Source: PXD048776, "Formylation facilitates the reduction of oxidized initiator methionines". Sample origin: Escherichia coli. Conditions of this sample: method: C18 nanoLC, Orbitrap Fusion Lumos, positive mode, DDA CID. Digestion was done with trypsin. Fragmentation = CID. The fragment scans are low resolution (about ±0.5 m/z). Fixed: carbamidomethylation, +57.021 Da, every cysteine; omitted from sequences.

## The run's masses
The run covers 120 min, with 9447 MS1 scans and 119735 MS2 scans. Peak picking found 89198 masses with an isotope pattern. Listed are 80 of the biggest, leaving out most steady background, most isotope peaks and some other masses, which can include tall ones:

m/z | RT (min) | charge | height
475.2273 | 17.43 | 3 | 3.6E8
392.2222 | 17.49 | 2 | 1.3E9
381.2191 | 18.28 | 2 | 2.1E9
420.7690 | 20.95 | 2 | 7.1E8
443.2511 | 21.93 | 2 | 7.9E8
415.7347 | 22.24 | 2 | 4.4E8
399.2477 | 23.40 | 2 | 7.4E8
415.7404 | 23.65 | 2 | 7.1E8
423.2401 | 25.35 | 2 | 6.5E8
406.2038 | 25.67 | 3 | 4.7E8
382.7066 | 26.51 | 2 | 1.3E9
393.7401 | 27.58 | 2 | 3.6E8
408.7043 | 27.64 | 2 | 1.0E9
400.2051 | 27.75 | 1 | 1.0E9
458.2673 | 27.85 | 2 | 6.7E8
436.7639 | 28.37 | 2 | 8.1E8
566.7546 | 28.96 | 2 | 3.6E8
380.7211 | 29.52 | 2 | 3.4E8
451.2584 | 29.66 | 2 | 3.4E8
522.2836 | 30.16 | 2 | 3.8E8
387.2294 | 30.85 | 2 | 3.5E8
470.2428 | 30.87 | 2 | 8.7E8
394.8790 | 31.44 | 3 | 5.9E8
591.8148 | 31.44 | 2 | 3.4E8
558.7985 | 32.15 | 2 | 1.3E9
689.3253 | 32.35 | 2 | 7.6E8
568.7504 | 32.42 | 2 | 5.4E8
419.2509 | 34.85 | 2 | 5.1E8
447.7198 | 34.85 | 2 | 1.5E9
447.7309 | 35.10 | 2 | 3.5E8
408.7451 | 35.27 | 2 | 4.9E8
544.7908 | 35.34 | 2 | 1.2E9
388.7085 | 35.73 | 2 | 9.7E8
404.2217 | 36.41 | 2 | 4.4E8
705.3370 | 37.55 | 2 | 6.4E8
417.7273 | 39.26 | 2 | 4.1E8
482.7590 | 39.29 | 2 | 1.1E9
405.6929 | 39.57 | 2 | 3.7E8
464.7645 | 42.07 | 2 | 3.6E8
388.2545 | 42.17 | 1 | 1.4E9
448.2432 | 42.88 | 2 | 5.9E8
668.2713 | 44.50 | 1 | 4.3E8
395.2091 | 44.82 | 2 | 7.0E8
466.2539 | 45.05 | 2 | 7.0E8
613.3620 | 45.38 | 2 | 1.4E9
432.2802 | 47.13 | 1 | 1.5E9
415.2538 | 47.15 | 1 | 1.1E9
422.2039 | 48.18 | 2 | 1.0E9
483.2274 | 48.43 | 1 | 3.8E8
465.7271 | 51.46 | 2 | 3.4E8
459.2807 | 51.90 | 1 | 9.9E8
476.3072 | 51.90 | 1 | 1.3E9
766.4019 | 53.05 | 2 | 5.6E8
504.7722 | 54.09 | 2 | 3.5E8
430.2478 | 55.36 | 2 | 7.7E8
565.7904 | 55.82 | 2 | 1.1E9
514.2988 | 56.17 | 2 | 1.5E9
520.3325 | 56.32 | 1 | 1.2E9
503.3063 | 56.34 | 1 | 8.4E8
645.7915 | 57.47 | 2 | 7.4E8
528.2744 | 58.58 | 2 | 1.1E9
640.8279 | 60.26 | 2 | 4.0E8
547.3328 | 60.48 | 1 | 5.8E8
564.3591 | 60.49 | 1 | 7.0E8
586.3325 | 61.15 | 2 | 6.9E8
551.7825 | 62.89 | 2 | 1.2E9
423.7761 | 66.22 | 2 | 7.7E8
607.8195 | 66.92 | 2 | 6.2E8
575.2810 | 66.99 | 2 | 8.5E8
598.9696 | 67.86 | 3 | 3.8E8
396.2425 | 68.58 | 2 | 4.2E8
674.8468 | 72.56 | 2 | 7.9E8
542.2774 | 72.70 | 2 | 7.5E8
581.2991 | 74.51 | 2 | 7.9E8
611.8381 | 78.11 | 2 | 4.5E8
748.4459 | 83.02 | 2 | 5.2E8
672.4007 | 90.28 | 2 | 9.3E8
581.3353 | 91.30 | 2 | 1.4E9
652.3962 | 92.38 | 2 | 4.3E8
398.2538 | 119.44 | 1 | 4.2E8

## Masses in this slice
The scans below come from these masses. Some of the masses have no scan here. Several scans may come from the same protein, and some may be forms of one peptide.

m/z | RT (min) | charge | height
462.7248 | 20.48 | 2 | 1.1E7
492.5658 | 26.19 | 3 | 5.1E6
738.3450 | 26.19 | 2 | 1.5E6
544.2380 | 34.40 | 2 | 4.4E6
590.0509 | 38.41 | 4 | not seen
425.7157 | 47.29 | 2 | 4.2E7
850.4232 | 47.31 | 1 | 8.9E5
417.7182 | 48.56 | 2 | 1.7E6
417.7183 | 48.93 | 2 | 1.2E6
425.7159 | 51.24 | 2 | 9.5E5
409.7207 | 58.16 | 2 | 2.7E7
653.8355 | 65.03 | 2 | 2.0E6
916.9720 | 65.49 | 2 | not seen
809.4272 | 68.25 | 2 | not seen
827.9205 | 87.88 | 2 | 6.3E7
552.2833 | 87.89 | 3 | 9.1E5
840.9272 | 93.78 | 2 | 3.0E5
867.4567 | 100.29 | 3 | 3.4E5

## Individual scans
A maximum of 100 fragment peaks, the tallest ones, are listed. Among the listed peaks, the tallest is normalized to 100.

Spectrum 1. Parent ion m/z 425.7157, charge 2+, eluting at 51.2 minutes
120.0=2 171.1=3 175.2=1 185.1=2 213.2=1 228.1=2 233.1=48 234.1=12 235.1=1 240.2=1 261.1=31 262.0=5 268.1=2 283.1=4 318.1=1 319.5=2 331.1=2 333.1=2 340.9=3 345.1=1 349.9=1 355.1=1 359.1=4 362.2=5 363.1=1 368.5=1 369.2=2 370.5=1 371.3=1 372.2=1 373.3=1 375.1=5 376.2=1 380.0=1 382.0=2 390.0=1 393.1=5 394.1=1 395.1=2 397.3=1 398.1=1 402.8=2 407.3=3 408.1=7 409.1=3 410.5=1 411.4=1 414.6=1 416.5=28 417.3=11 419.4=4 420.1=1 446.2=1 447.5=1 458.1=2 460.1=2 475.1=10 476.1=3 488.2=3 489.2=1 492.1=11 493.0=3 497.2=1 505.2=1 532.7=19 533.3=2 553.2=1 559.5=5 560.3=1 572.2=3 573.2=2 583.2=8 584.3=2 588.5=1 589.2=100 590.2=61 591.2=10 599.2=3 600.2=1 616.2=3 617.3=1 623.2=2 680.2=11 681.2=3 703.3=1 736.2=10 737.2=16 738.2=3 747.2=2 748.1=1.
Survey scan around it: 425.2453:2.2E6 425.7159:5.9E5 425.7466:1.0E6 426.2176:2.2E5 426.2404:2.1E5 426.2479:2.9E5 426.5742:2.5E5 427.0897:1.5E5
Proposed sequence: LGGMVW(diox)R - 90%
Peak identities: 393.1: y2, 492.1: y3, 680.2: y5, 737.2: y6, 171.1: b2, 359.1: b4, 375.1: y2-H2O, 475.1: y3-NH3, 416.5: parent-H2O²⁺, 376.2: y2-H2O M+1, 394.1: y2 M+1, 476.1: y3-NH3 M+1, 493.0: y3 M+1, 681.2: y5 M+1, 738.2: y6 M+1

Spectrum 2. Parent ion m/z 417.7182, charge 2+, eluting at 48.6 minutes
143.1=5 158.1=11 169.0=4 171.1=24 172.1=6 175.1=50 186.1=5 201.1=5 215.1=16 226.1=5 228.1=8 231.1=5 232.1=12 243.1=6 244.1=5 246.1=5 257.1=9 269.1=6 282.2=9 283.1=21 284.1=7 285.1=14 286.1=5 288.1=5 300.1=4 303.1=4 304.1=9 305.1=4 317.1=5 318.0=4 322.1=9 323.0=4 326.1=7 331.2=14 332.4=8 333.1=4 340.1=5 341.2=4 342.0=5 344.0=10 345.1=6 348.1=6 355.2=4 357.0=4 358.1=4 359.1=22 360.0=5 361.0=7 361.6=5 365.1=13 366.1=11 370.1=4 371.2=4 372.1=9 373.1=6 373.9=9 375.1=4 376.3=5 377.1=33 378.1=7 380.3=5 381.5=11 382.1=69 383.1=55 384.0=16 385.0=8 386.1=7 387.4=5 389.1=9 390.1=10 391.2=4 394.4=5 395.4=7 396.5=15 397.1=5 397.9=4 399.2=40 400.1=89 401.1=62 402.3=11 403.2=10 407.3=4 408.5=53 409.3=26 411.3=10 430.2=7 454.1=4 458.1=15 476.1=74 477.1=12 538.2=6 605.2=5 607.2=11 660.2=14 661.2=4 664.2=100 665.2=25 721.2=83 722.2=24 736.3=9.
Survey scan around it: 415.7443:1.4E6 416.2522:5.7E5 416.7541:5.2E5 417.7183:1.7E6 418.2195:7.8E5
Relative to scan 1, this peptide measures about 16.00 Da lighter. Shared peaks include scan 1's b2. Shifted by that mass: scan 1's y2 to 377.1, y3 to 476.1, y5 to 664.2, y6 to 721.2.
Proposed sequence: LGGMVW(ox)R - 90%
Peak identities: 175.1: y1, 377.1: y2, 476.1: y3, 607.2: y4, 304.1: y4²⁺, 664.2: y5, 721.2: y6, 171.1: b2, 228.1: b3, 660.2: b6, 143.1: a2, 359.1: b4 or y2-H2O, 458.1: b5 or y3-H2O, 408.5: parent-H2O²⁺, 378.1: y2 M+1, 477.1: y3 M+1, 661.2: b6 M+1, 665.2: y5 M+1, 722.2: y6 M+1

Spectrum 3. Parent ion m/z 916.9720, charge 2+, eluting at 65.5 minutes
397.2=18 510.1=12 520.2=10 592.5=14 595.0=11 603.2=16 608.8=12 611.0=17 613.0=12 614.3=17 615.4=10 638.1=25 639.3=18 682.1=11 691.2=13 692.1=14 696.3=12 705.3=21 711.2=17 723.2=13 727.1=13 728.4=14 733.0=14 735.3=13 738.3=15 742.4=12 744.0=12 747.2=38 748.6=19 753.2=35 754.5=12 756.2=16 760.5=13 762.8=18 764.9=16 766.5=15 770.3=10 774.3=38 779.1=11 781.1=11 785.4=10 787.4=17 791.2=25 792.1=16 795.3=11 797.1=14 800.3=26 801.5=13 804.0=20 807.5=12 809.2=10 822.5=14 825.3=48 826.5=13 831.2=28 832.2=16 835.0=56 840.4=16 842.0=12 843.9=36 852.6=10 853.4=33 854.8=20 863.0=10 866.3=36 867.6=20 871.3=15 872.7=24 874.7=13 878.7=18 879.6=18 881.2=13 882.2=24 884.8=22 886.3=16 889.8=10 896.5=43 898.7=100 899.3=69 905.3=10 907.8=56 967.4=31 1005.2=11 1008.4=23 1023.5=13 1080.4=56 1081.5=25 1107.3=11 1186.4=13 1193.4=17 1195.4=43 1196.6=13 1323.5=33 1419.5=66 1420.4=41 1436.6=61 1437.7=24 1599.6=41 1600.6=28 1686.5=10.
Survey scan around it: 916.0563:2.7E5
Proposed sequence: ATLKPEGQAALDQLYSQ - 99%
Peak identities: 510.1: y4, 638.1: y5, 753.2: y6, 866.3: y7, 1008.4: y9, 1193.4: y11, 1419.5: y13, 774.3: y14²⁺, 825.3: b8, 896.5: b9, 967.4: b10, 1080.4: b11, 1195.4: b12, 1323.5: b13, 1436.6: b14, 1599.6: b15, 843.9: b16²⁺, 397.2: b4-NH3 or y3, 907.8: parent-H2O²⁺, 826.5: b8 M+1, 1081.5: b11 M+1, 1196.6: b12 M+1, 1420.4: y13 M+1, 1437.7: b14 M+1, 1600.6: b15 M+1

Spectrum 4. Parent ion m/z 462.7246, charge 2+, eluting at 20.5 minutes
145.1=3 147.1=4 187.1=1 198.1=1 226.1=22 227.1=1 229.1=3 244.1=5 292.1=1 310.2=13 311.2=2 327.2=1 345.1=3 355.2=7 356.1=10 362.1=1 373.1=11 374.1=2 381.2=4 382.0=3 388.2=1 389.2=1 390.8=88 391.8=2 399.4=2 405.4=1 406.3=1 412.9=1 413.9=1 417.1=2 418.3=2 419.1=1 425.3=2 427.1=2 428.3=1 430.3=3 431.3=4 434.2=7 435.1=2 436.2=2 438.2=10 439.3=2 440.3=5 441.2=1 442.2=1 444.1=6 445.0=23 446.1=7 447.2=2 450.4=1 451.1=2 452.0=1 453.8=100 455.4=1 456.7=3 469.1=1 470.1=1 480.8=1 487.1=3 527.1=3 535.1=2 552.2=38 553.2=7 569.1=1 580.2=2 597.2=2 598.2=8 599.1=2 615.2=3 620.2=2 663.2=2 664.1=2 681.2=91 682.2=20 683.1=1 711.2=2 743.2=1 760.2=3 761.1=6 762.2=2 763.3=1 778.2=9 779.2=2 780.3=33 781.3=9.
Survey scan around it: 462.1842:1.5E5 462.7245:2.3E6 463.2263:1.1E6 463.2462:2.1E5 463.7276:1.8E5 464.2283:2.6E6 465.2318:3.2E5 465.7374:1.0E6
Proposed sequence: GSVENGAYK - 99%
Peak identities: 147.1: y1, 310.2: y2, 381.2: y3, 438.2: y4, 552.2: y5, 681.2: y6, 780.3: y7, 390.8: y7²⁺, 434.2: y8²⁺, 145.1: b2, 244.1: b3, 373.1: b4, 487.1: b5, 615.2: b7, 778.2: b8, 663.2: y6-H2O, 226.1: b3-H2O, 355.2: b4-H2O, 356.1: b4-NH3, 527.1: b6-NH3, 597.2: b7-H2O, 598.2: b7-NH3, 760.2: b8-H2O, 345.1: a4, 453.8: parent-H2O²⁺, 374.1: b4 M+1, 439.3: y4 M+1, 553.2: y5 M+1, 599.1: b7-NH3 M+1, 682.2: y6 M+1, 779.2: b8 M+1, 781.3: y7 M+1

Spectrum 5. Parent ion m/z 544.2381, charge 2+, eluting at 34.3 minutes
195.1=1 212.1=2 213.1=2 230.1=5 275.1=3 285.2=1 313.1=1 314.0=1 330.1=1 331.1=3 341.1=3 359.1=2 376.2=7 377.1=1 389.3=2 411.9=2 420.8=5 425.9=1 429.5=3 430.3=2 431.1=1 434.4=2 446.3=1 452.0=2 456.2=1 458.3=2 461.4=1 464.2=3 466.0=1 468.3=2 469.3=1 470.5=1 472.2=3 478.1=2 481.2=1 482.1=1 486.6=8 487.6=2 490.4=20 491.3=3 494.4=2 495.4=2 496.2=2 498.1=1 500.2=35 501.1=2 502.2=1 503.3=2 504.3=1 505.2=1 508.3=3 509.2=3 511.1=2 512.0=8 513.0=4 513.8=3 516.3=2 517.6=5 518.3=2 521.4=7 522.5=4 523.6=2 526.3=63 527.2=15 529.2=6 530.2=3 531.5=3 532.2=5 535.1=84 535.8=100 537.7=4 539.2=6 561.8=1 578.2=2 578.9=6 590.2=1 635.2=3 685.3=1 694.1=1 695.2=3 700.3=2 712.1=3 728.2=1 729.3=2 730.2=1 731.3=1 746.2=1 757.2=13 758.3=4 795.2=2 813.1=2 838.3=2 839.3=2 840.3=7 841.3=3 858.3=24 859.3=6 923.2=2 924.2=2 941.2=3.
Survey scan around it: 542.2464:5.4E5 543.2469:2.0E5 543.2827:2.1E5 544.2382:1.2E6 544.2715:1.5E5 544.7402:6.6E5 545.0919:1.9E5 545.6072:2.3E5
Proposed sequence: DNTW(diox)YTGAK - 90%
Peak identities: 275.1: y3, 376.2: y4, 539.2: y5, 757.2: y6, 858.3: y7, 486.6: y8²⁺, 230.1: b2, 331.1: b3, 712.1: b5, 813.1: b6, 941.2: b8, 359.1: y4-NH3, 840.3: y7-H2O, 212.1: b2-H2O, 532.2: b4-NH3, 695.2: b5-NH3, 535.1: parent-H2O²⁺, 377.1: y4 M+1, 758.3: y6 M+1, 859.3: y7 M+1

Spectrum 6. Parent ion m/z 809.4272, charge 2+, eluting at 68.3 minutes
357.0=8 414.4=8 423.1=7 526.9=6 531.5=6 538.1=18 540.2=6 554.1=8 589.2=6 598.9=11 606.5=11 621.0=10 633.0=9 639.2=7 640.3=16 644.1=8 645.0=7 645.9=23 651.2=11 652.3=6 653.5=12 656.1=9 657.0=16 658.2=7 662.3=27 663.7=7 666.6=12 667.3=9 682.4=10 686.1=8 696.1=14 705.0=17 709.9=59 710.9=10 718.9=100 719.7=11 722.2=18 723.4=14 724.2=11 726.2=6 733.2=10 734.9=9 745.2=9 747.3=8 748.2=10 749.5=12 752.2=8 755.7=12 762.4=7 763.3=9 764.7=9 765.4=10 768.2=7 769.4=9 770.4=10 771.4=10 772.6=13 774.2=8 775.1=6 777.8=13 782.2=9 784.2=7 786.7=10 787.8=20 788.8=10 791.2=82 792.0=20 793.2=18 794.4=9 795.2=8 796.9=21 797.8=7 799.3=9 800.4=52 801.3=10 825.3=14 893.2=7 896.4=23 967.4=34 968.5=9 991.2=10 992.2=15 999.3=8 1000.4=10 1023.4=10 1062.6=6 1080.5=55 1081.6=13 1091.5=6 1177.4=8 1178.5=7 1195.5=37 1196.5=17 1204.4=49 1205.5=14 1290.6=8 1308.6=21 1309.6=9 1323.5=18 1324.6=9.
Against scan 3, this peptide measures about 215.09 Da lighter. Recurring here: scan 3's b8, b9, b10, b11, b12 and b13. Shifted by that mass: scan 3's y5 to 423.1 (y3 here), y6 to 538.1 (y4 here), y7 to 651.2 (y5 here), y13 to 1204.4 (y11 here).
Proposed sequence: ATLKPEGQAALDQLY - 99%
Peak identities: 423.1: y3, 538.1: y4, 651.2: y5, 722.2: y6, 1204.4: y11, 640.3: b6, 825.3: b8, 896.4: b9, 967.4: b10, 1080.5: b11, 1195.5: b12, 1323.5: b13, 718.9: b14²⁺, 1062.6: b11-H2O, 1177.4: b12-H2O, 800.4: parent-H2O²⁺, 652.3: y5 M+1, 968.5: b10 M+1, 1081.6: b11 M+1, 1196.5: b12 M+1, 1205.5: y11 M+1, 1324.6: b13 M+1

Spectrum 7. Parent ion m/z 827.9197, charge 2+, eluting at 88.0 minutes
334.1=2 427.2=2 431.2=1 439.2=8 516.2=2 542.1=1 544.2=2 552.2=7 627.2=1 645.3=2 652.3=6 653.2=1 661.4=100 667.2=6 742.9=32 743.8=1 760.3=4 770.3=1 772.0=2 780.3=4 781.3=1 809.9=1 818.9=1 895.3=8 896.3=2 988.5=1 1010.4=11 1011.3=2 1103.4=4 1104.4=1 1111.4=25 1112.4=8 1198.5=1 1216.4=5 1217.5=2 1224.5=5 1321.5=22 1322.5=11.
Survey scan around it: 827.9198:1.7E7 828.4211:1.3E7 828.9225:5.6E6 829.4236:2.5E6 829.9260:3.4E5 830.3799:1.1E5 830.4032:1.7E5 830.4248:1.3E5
Proposed sequence: LGYPITDDLDIYTR - 99%
Peak identities: 439.2: y3, 552.2: y4, 667.2: y5, 780.3: y6, 895.3: y7, 1010.4: y8, 1111.4: y9, 1224.5: y10, 1321.5: y11, 661.4: y11²⁺, 742.9: y12²⁺, 334.1: b3, 544.2: b5, 645.3: b6, 760.3: b7, 1103.4: b10, 1216.4: b11, 652.3: y11-H2O²⁺, 627.2: b6-H2O, 1198.5: b11-H2O, 516.2: a5, 781.3: y6 M+1, 896.3: y7 M+1, 1011.3: y8 M+1, 1104.4: b10 M+1, 1112.4: y9 M+1, 1217.5: b11 M+1, 1322.5: y11 M+1

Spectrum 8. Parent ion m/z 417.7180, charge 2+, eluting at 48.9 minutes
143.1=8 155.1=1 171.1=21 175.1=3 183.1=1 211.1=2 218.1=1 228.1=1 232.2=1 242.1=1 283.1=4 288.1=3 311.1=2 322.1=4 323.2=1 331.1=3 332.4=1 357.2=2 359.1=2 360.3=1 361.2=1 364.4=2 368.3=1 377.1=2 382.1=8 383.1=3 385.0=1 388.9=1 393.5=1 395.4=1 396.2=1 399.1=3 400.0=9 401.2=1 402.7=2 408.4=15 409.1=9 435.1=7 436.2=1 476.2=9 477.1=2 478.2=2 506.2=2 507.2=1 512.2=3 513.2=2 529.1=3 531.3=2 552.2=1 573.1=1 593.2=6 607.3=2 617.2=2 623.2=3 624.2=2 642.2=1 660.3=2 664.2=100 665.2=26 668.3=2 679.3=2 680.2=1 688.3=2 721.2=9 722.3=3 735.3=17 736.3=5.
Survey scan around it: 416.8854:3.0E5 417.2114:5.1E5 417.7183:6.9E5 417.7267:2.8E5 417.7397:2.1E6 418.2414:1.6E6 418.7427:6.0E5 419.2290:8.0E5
The same precursor as scan 2 and at about the same time. The peaks in common include scan 2's b2, b6, y1, y2, y3, y5 and y6.
Proposed sequence: LGGMVW(ox)R - 90%
Peak identities: 175.1: y1, 377.1: y2, 476.2: y3, 664.2: y5, 721.2: y6, 171.1: b2, 660.3: b6, 143.1: a2, 331.1: a4, 477.1: y3 M+1, 665.2: y5 M+1, 722.3: y6 M+1

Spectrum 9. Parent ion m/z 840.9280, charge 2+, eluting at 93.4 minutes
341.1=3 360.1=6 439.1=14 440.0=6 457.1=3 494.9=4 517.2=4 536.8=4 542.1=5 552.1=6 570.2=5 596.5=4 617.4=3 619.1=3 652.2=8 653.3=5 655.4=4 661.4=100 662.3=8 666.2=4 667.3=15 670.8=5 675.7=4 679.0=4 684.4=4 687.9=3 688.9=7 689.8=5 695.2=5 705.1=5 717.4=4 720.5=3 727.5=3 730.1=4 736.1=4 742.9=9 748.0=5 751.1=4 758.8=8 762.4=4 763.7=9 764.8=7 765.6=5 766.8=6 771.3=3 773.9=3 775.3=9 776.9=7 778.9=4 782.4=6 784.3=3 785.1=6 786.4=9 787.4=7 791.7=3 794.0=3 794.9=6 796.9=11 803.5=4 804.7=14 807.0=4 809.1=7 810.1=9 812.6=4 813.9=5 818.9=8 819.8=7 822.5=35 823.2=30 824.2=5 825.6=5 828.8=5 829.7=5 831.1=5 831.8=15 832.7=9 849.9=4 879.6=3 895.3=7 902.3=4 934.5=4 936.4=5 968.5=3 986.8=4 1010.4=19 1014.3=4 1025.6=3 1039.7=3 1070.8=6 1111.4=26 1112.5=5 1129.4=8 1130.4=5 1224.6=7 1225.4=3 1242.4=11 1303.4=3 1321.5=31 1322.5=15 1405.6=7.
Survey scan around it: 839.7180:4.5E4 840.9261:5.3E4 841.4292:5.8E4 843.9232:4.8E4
Compared with scan 7, this peptide measures about 26.02 Da heavier. Recurring here: that scan's y5, y7, y8, y9, y11, y11²⁺ and y12²⁺. Shifted by that mass: that scan's b3 to 360.1, b5 to 570.2, b7 to 786.4, b10 to 1129.4, b11 to 1242.4.
Proposed sequence: (+26)-LGYPITDDLDIYTR - 85%; or anything else - 15%
Peak identities: 667.3: y5, 895.3: y7, 1010.4: y8, 1111.4: y9, 1321.5: y11, 661.4: y11²⁺, 742.9: y12²⁺, 360.1: b3, 457.1: b4, 570.2: b5, 786.4: b7, 1014.3: b9, 1129.4: b10, 1242.4: b11, 1405.6: b12, 542.1: a5, 439.1: y3 or b4-H2O, 831.8: parent-H2O²⁺, 1112.5: y9 M+1, 1130.4: b10 M+1, 1322.5: y11 M+1

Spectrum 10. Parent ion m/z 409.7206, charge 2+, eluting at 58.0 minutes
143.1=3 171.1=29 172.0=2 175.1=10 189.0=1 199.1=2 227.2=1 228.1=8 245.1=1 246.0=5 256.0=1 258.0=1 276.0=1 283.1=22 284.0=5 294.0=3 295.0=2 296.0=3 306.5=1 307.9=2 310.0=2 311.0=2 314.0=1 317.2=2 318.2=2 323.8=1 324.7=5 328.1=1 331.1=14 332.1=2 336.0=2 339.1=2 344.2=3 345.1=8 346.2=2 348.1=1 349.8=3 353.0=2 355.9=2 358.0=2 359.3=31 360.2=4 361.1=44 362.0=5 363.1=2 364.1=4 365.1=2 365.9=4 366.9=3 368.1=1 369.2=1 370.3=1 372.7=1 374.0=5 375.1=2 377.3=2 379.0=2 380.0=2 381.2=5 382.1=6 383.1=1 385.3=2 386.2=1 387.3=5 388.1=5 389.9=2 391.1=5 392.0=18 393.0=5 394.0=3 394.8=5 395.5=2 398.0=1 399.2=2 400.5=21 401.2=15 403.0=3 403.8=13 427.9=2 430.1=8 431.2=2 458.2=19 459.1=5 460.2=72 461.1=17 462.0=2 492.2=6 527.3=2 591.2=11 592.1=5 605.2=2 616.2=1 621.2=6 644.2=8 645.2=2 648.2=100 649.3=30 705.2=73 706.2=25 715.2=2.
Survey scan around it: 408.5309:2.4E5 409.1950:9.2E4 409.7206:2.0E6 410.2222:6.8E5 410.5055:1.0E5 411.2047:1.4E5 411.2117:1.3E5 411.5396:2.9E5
Relative to scan 8, this peptide measures about 15.99 Da lighter. The peaks in common include that scan's b2 and y1. Shifted by that mass: scan 8's b6 to 644.2, y2 to 361.1, y3 to 460.2, y5 to 648.2, y6 to 705.2.
Proposed sequence: LGGMVWR - 99%
Peak identities: 175.1: y1, 361.1: y2, 460.2: y3, 591.2: y4, 296.0: y4²⁺, 648.2: y5, 705.2: y6, 171.1: b2, 228.1: b3, 359.3: b4, 458.2: b5, 644.2: b6, 143.1: a2, 331.1: a4, 430.1: a5, 400.5: parent-H2O²⁺, 360.2: b4 M+1, 362.0: y2 M+1, 459.1: b5 M+1, 461.1: y3 M+1, 592.1: y4 M+1, 645.2: b6 M+1, 649.3: y5 M+1, 706.2: y6 M+1

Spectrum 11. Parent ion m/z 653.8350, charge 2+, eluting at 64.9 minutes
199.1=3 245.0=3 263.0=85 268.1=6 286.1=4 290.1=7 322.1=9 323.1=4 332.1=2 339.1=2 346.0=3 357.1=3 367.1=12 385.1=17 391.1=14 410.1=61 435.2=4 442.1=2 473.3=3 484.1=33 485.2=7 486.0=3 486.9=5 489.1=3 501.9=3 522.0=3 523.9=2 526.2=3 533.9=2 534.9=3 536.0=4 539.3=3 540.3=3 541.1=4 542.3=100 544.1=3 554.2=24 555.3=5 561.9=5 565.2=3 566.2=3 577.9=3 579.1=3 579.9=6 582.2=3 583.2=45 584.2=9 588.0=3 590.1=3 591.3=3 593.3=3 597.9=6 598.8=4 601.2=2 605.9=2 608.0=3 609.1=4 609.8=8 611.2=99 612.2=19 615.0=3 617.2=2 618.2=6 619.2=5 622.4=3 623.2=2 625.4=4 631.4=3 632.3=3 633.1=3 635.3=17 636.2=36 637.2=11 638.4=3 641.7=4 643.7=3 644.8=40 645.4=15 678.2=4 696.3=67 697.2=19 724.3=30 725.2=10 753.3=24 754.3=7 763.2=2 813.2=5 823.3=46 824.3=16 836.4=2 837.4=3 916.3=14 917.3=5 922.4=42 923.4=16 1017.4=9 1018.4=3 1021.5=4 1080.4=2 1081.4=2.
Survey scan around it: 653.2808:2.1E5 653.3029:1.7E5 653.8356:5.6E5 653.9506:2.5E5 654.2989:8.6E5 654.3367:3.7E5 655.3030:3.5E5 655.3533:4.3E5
Proposed sequence: (+26)-DGSVVVLGYTDR - 90%
Peak identities: 290.1: y2, 391.1: y3, 554.2: y4, 611.2: y5, 724.3: y6, 823.3: y7, 922.4: y8, 1021.5: y9, 199.1: b2, 286.1: b3, 385.1: b4, 484.1: b5, 583.2: b6, 696.3: b7, 753.3: b8, 916.3: b9, 1017.4: b10, 367.1: b4-H2O, 565.2: b6-H2O, 678.2: b7-H2O, 357.1: a4, 644.8: parent-H2O²⁺, 485.2: b5 M+1, 584.2: b6 M+1, 612.2: y5 M+1, 697.2: b7 M+1, 725.2: y6 M+1, 754.3: b8 M+1, 824.3: y7 M+1, 917.3: b9 M+1, 923.4: y8 M+1, 1018.4: b10 M+1

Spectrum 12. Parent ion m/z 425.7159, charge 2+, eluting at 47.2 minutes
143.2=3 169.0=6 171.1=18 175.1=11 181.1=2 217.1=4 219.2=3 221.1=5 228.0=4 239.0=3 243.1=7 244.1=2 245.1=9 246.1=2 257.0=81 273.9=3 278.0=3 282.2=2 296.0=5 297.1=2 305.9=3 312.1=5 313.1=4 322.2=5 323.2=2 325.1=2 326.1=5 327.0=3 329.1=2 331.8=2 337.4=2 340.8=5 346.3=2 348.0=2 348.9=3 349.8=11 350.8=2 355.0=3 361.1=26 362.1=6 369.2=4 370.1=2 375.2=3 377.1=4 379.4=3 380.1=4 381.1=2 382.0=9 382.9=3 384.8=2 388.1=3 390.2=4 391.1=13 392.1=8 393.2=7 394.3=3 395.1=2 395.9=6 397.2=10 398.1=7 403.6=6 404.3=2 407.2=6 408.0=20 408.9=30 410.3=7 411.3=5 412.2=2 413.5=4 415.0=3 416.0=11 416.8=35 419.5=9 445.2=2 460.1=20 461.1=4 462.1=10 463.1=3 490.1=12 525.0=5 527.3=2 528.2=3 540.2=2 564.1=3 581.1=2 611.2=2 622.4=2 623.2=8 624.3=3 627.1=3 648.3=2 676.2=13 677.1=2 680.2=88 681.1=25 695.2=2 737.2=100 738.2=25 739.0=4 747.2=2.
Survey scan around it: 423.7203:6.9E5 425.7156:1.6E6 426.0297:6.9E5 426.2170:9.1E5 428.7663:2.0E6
Same precursor as scan 1, but 4 min earlier. A modification may sit on another residue here, which would move the fragments between the two sites. Shared peaks include scan 1's b2, y5 and y6.
Proposed sequence: LGGM(diox)VWR - 90%
Peak identities: 175.1: y1, 361.1: y2, 460.1: y3, 623.2: y4, 680.2: y5, 737.2: y6, 171.1: b2, 228.0: b3, 391.1: b4, 490.1: b5, 676.2: b6, 416.8: parent-H2O²⁺, 362.1: y2 M+1, 461.1: y3 M+1, 624.3: y4 M+1, 677.1: b6 M+1, 681.1: y5 M+1, 738.2: y6 M+1

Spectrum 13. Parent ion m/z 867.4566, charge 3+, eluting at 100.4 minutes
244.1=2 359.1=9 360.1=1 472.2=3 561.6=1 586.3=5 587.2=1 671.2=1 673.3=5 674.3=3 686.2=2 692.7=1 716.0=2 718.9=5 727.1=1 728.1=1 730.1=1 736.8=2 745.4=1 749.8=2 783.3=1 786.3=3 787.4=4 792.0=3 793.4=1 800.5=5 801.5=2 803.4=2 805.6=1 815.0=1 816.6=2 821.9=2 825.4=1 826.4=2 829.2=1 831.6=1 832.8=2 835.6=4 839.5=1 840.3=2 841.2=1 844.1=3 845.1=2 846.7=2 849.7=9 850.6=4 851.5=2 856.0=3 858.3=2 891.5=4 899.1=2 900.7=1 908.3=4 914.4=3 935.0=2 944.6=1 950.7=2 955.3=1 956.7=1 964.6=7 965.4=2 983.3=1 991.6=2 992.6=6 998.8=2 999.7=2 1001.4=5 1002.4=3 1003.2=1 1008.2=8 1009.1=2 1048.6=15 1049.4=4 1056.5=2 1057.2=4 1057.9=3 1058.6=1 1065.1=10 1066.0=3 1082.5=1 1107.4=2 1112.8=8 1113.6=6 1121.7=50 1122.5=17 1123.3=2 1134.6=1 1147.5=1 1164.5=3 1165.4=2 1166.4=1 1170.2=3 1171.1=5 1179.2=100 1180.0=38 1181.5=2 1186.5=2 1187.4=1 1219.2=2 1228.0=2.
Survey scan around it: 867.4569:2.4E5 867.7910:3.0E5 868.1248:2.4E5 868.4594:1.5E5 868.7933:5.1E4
Proposed sequence: ATLKPEGQAALDQLYSQLSNLDPK - 90%
Peak identities: 244.1: y2, 359.1: y3, 472.2: y4, 586.3: y5, 673.3: y6, 786.3: y7, 914.4: y8, 1001.4: y9, 1164.5: y10, 718.9: b14²⁺, 800.5: b15²⁺, 964.6: b18²⁺, 1008.2: b19²⁺, 1065.1: b20²⁺, 1121.7: b21²⁺, 1179.2: b22²⁺, 1112.8: b21-H2O²⁺, 360.1: y3 M+1, 587.2: y5 M+1, 1002.4: y9 M+1, 1165.4: y10 M+1

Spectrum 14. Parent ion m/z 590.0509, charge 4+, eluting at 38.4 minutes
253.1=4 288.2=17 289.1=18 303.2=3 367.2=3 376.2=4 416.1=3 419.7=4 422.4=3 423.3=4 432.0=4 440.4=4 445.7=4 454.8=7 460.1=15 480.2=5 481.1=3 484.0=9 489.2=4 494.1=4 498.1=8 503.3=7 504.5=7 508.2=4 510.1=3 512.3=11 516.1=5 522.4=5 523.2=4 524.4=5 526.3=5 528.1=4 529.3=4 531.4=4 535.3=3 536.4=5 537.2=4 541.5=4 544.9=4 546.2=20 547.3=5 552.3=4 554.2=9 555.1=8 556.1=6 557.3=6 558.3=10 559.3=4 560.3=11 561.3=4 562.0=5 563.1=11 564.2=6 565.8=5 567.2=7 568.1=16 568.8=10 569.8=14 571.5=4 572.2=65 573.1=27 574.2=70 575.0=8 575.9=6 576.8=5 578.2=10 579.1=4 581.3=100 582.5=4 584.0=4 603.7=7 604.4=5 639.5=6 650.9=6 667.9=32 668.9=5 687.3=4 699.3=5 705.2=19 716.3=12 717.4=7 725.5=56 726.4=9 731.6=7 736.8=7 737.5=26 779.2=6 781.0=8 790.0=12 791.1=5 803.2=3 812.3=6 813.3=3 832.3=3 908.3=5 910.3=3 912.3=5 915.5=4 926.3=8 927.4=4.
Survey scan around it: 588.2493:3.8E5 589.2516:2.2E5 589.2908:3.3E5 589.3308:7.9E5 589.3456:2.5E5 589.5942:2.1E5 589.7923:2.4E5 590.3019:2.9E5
Proposed sequence: M(ox)PYKGSVEN(deam)GAYKAQGVQLTAK - 90%
Peak identities: 560.3: y5, 716.3: y7, 915.5: y9, 667.9: y13²⁺, 725.5: y14²⁺, 484.0: y14³⁺, 790.0: y15²⁺, 705.2: y20³⁺, 737.5: y21³⁺, 536.4: b4, 512.3: b9²⁺, 561.3: y5 M+1

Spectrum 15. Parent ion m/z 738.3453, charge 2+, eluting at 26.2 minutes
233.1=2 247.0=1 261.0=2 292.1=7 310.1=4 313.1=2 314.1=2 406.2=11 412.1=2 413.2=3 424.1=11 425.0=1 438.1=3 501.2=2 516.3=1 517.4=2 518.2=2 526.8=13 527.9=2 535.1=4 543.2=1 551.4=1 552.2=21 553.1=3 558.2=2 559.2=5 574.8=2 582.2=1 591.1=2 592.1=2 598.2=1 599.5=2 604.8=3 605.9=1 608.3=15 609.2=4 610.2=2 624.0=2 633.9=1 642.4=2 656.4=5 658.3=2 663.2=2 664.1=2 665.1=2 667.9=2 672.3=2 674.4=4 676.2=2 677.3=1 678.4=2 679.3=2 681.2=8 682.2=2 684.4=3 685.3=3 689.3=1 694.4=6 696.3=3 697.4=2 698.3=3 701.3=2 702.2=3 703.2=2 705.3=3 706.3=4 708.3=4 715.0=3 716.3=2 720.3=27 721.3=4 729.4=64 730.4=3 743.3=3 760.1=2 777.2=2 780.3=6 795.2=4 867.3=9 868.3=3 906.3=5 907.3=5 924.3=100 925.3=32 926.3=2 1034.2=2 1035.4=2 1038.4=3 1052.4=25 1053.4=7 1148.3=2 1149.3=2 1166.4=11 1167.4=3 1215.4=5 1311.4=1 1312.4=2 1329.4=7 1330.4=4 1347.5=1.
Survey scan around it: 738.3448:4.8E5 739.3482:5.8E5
Against scan 4, this peptide measures about 551.24 Da heavier. Recurring here: that scan's y2, y4, y6 and y7. Moved by the same mass: that scan's b2 to 696.3 (b6 here), b3 to 795.2 (b7 here), b5 to 1038.4 (b9 here), b7 to 1166.4 (b11 here), b8 to 1329.4 (b12 here).
Proposed sequence: M(diox)PYKGSVENGAYK - 85%; or anything else - 15%
Peak identities: 310.1: y2, 438.1: y4, 681.2: y6, 780.3: y7, 867.3: y8, 924.3: y9, 1052.4: y10, 526.8: y10²⁺, 1215.4: y11, 608.3: y11²⁺, 261.0: b2, 424.1: b3, 696.3: b6, 795.2: b7, 1038.4: b9, 1166.4: b11, 1329.4: b12, 292.1: y2-H2O, 1035.4: y10-NH3, 406.2: b3-H2O, 592.1: b5-NH3, 1149.3: b11-NH3, 552.2: y5 or b4, 729.4: parent-H2O²⁺, 425.0: b3 M+1, 682.2: y6 M+1, 697.4: b6 M+1, 868.3: y8 M+1, 925.3: y9 M+1, 1053.4: y10 M+1, 1167.4: b11 M+1, 1330.4: b12 M+1

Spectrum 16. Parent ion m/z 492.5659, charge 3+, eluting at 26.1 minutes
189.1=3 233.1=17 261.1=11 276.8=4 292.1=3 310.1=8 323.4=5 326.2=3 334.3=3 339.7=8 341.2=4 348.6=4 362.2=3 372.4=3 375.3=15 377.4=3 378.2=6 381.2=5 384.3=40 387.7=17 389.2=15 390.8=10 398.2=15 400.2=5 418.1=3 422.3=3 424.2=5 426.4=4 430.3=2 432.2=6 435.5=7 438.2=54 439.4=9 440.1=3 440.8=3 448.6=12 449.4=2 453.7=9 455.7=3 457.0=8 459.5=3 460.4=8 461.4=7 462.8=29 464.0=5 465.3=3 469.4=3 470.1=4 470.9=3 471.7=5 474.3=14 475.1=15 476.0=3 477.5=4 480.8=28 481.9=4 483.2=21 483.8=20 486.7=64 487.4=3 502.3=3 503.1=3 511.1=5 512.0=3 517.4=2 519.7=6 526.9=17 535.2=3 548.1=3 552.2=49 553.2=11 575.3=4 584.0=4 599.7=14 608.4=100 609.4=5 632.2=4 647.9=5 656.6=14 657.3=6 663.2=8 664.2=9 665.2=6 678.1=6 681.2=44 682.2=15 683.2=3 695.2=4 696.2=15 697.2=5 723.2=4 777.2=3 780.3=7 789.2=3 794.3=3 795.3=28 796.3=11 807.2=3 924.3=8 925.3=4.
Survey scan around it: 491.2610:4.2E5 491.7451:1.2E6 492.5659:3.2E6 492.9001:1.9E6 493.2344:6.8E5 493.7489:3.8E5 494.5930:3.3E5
The same neutral mass as scan 15, at another charge and at about the same time. Recurring here: scan 15's b6, b7, y2, y4, y6, y7, y10²⁺ and y11²⁺.
Proposed sequence: M(diox)PYKGSVENGAYK - 90%
Peak identities: 310.1: y2, 381.2: y3, 438.2: y4, 681.2: y6, 780.3: y7, 390.8: y7²⁺, 526.9: y10²⁺, 608.4: y11²⁺, 261.1: b2, 424.2: b3, 696.2: b6, 795.3: b7, 398.2: b7²⁺, 292.1: y2-H2O, 663.2: y6-H2O, 389.2: b7-H2O²⁺, 233.1: a2, 453.7: b8-H2O²⁺ or y9-H2O²⁺, 462.8: y9²⁺ or b8²⁺, 552.2: y5 or b4, 924.3: b8 or y9, 486.7: parent-H2O³⁺, 439.4: y4 M+1, 682.2: y6 M+1, 697.2: b6 M+1, 796.3: b7 M+1

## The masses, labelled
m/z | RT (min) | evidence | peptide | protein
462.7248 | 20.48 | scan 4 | GSVENGAYK | ompA
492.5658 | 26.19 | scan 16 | M(diox)PYKGSVENGAYK | ompA
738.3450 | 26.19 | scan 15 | M(diox)PYKGSVENGAYK | ompA
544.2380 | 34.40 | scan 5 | DNTW(diox)YTGAK | ompA
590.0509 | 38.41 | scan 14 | M(ox)PYKGSVEN(deam)GAYKAQGVQLTAK | ompA
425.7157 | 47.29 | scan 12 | LGGM(diox)VWR | ompA
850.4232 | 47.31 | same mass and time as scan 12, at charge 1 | LGGM(diox)VWR | ompA
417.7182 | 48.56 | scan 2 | LGGMVW(ox)R | ompA
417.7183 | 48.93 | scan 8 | LGGMVW(ox)R | ompA
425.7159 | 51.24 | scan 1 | LGGMVW(diox)R | ompA
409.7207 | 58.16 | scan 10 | LGGMVWR | ompA
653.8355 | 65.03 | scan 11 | (+26)-DGSVVVLGYTDR | ompA
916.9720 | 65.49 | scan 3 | ATLKPEGQAALDQLYSQ | ompA
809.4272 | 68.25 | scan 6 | ATLKPEGQAALDQLY | ompA
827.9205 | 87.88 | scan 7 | LGYPITDDLDIYTR | ompA
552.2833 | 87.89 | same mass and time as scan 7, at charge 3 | LGYPITDDLDIYTR | ompA
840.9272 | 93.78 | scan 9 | (+26)-LGYPITDDLDIYTR | ompA
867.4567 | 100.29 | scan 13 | ATLKPEGQAALDQLYSQLSNLDPK | ompA

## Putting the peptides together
- Scans 1, 2, 3, 4, 5, 6, 7, 8, 9, 10, 11, 12, 13, 14, 15 and 16: 10 peptides of Outer membrane protein A (ompA, P0A911). These scans cover residues 25-33, 82-124 and 228-263 of its 346 residues.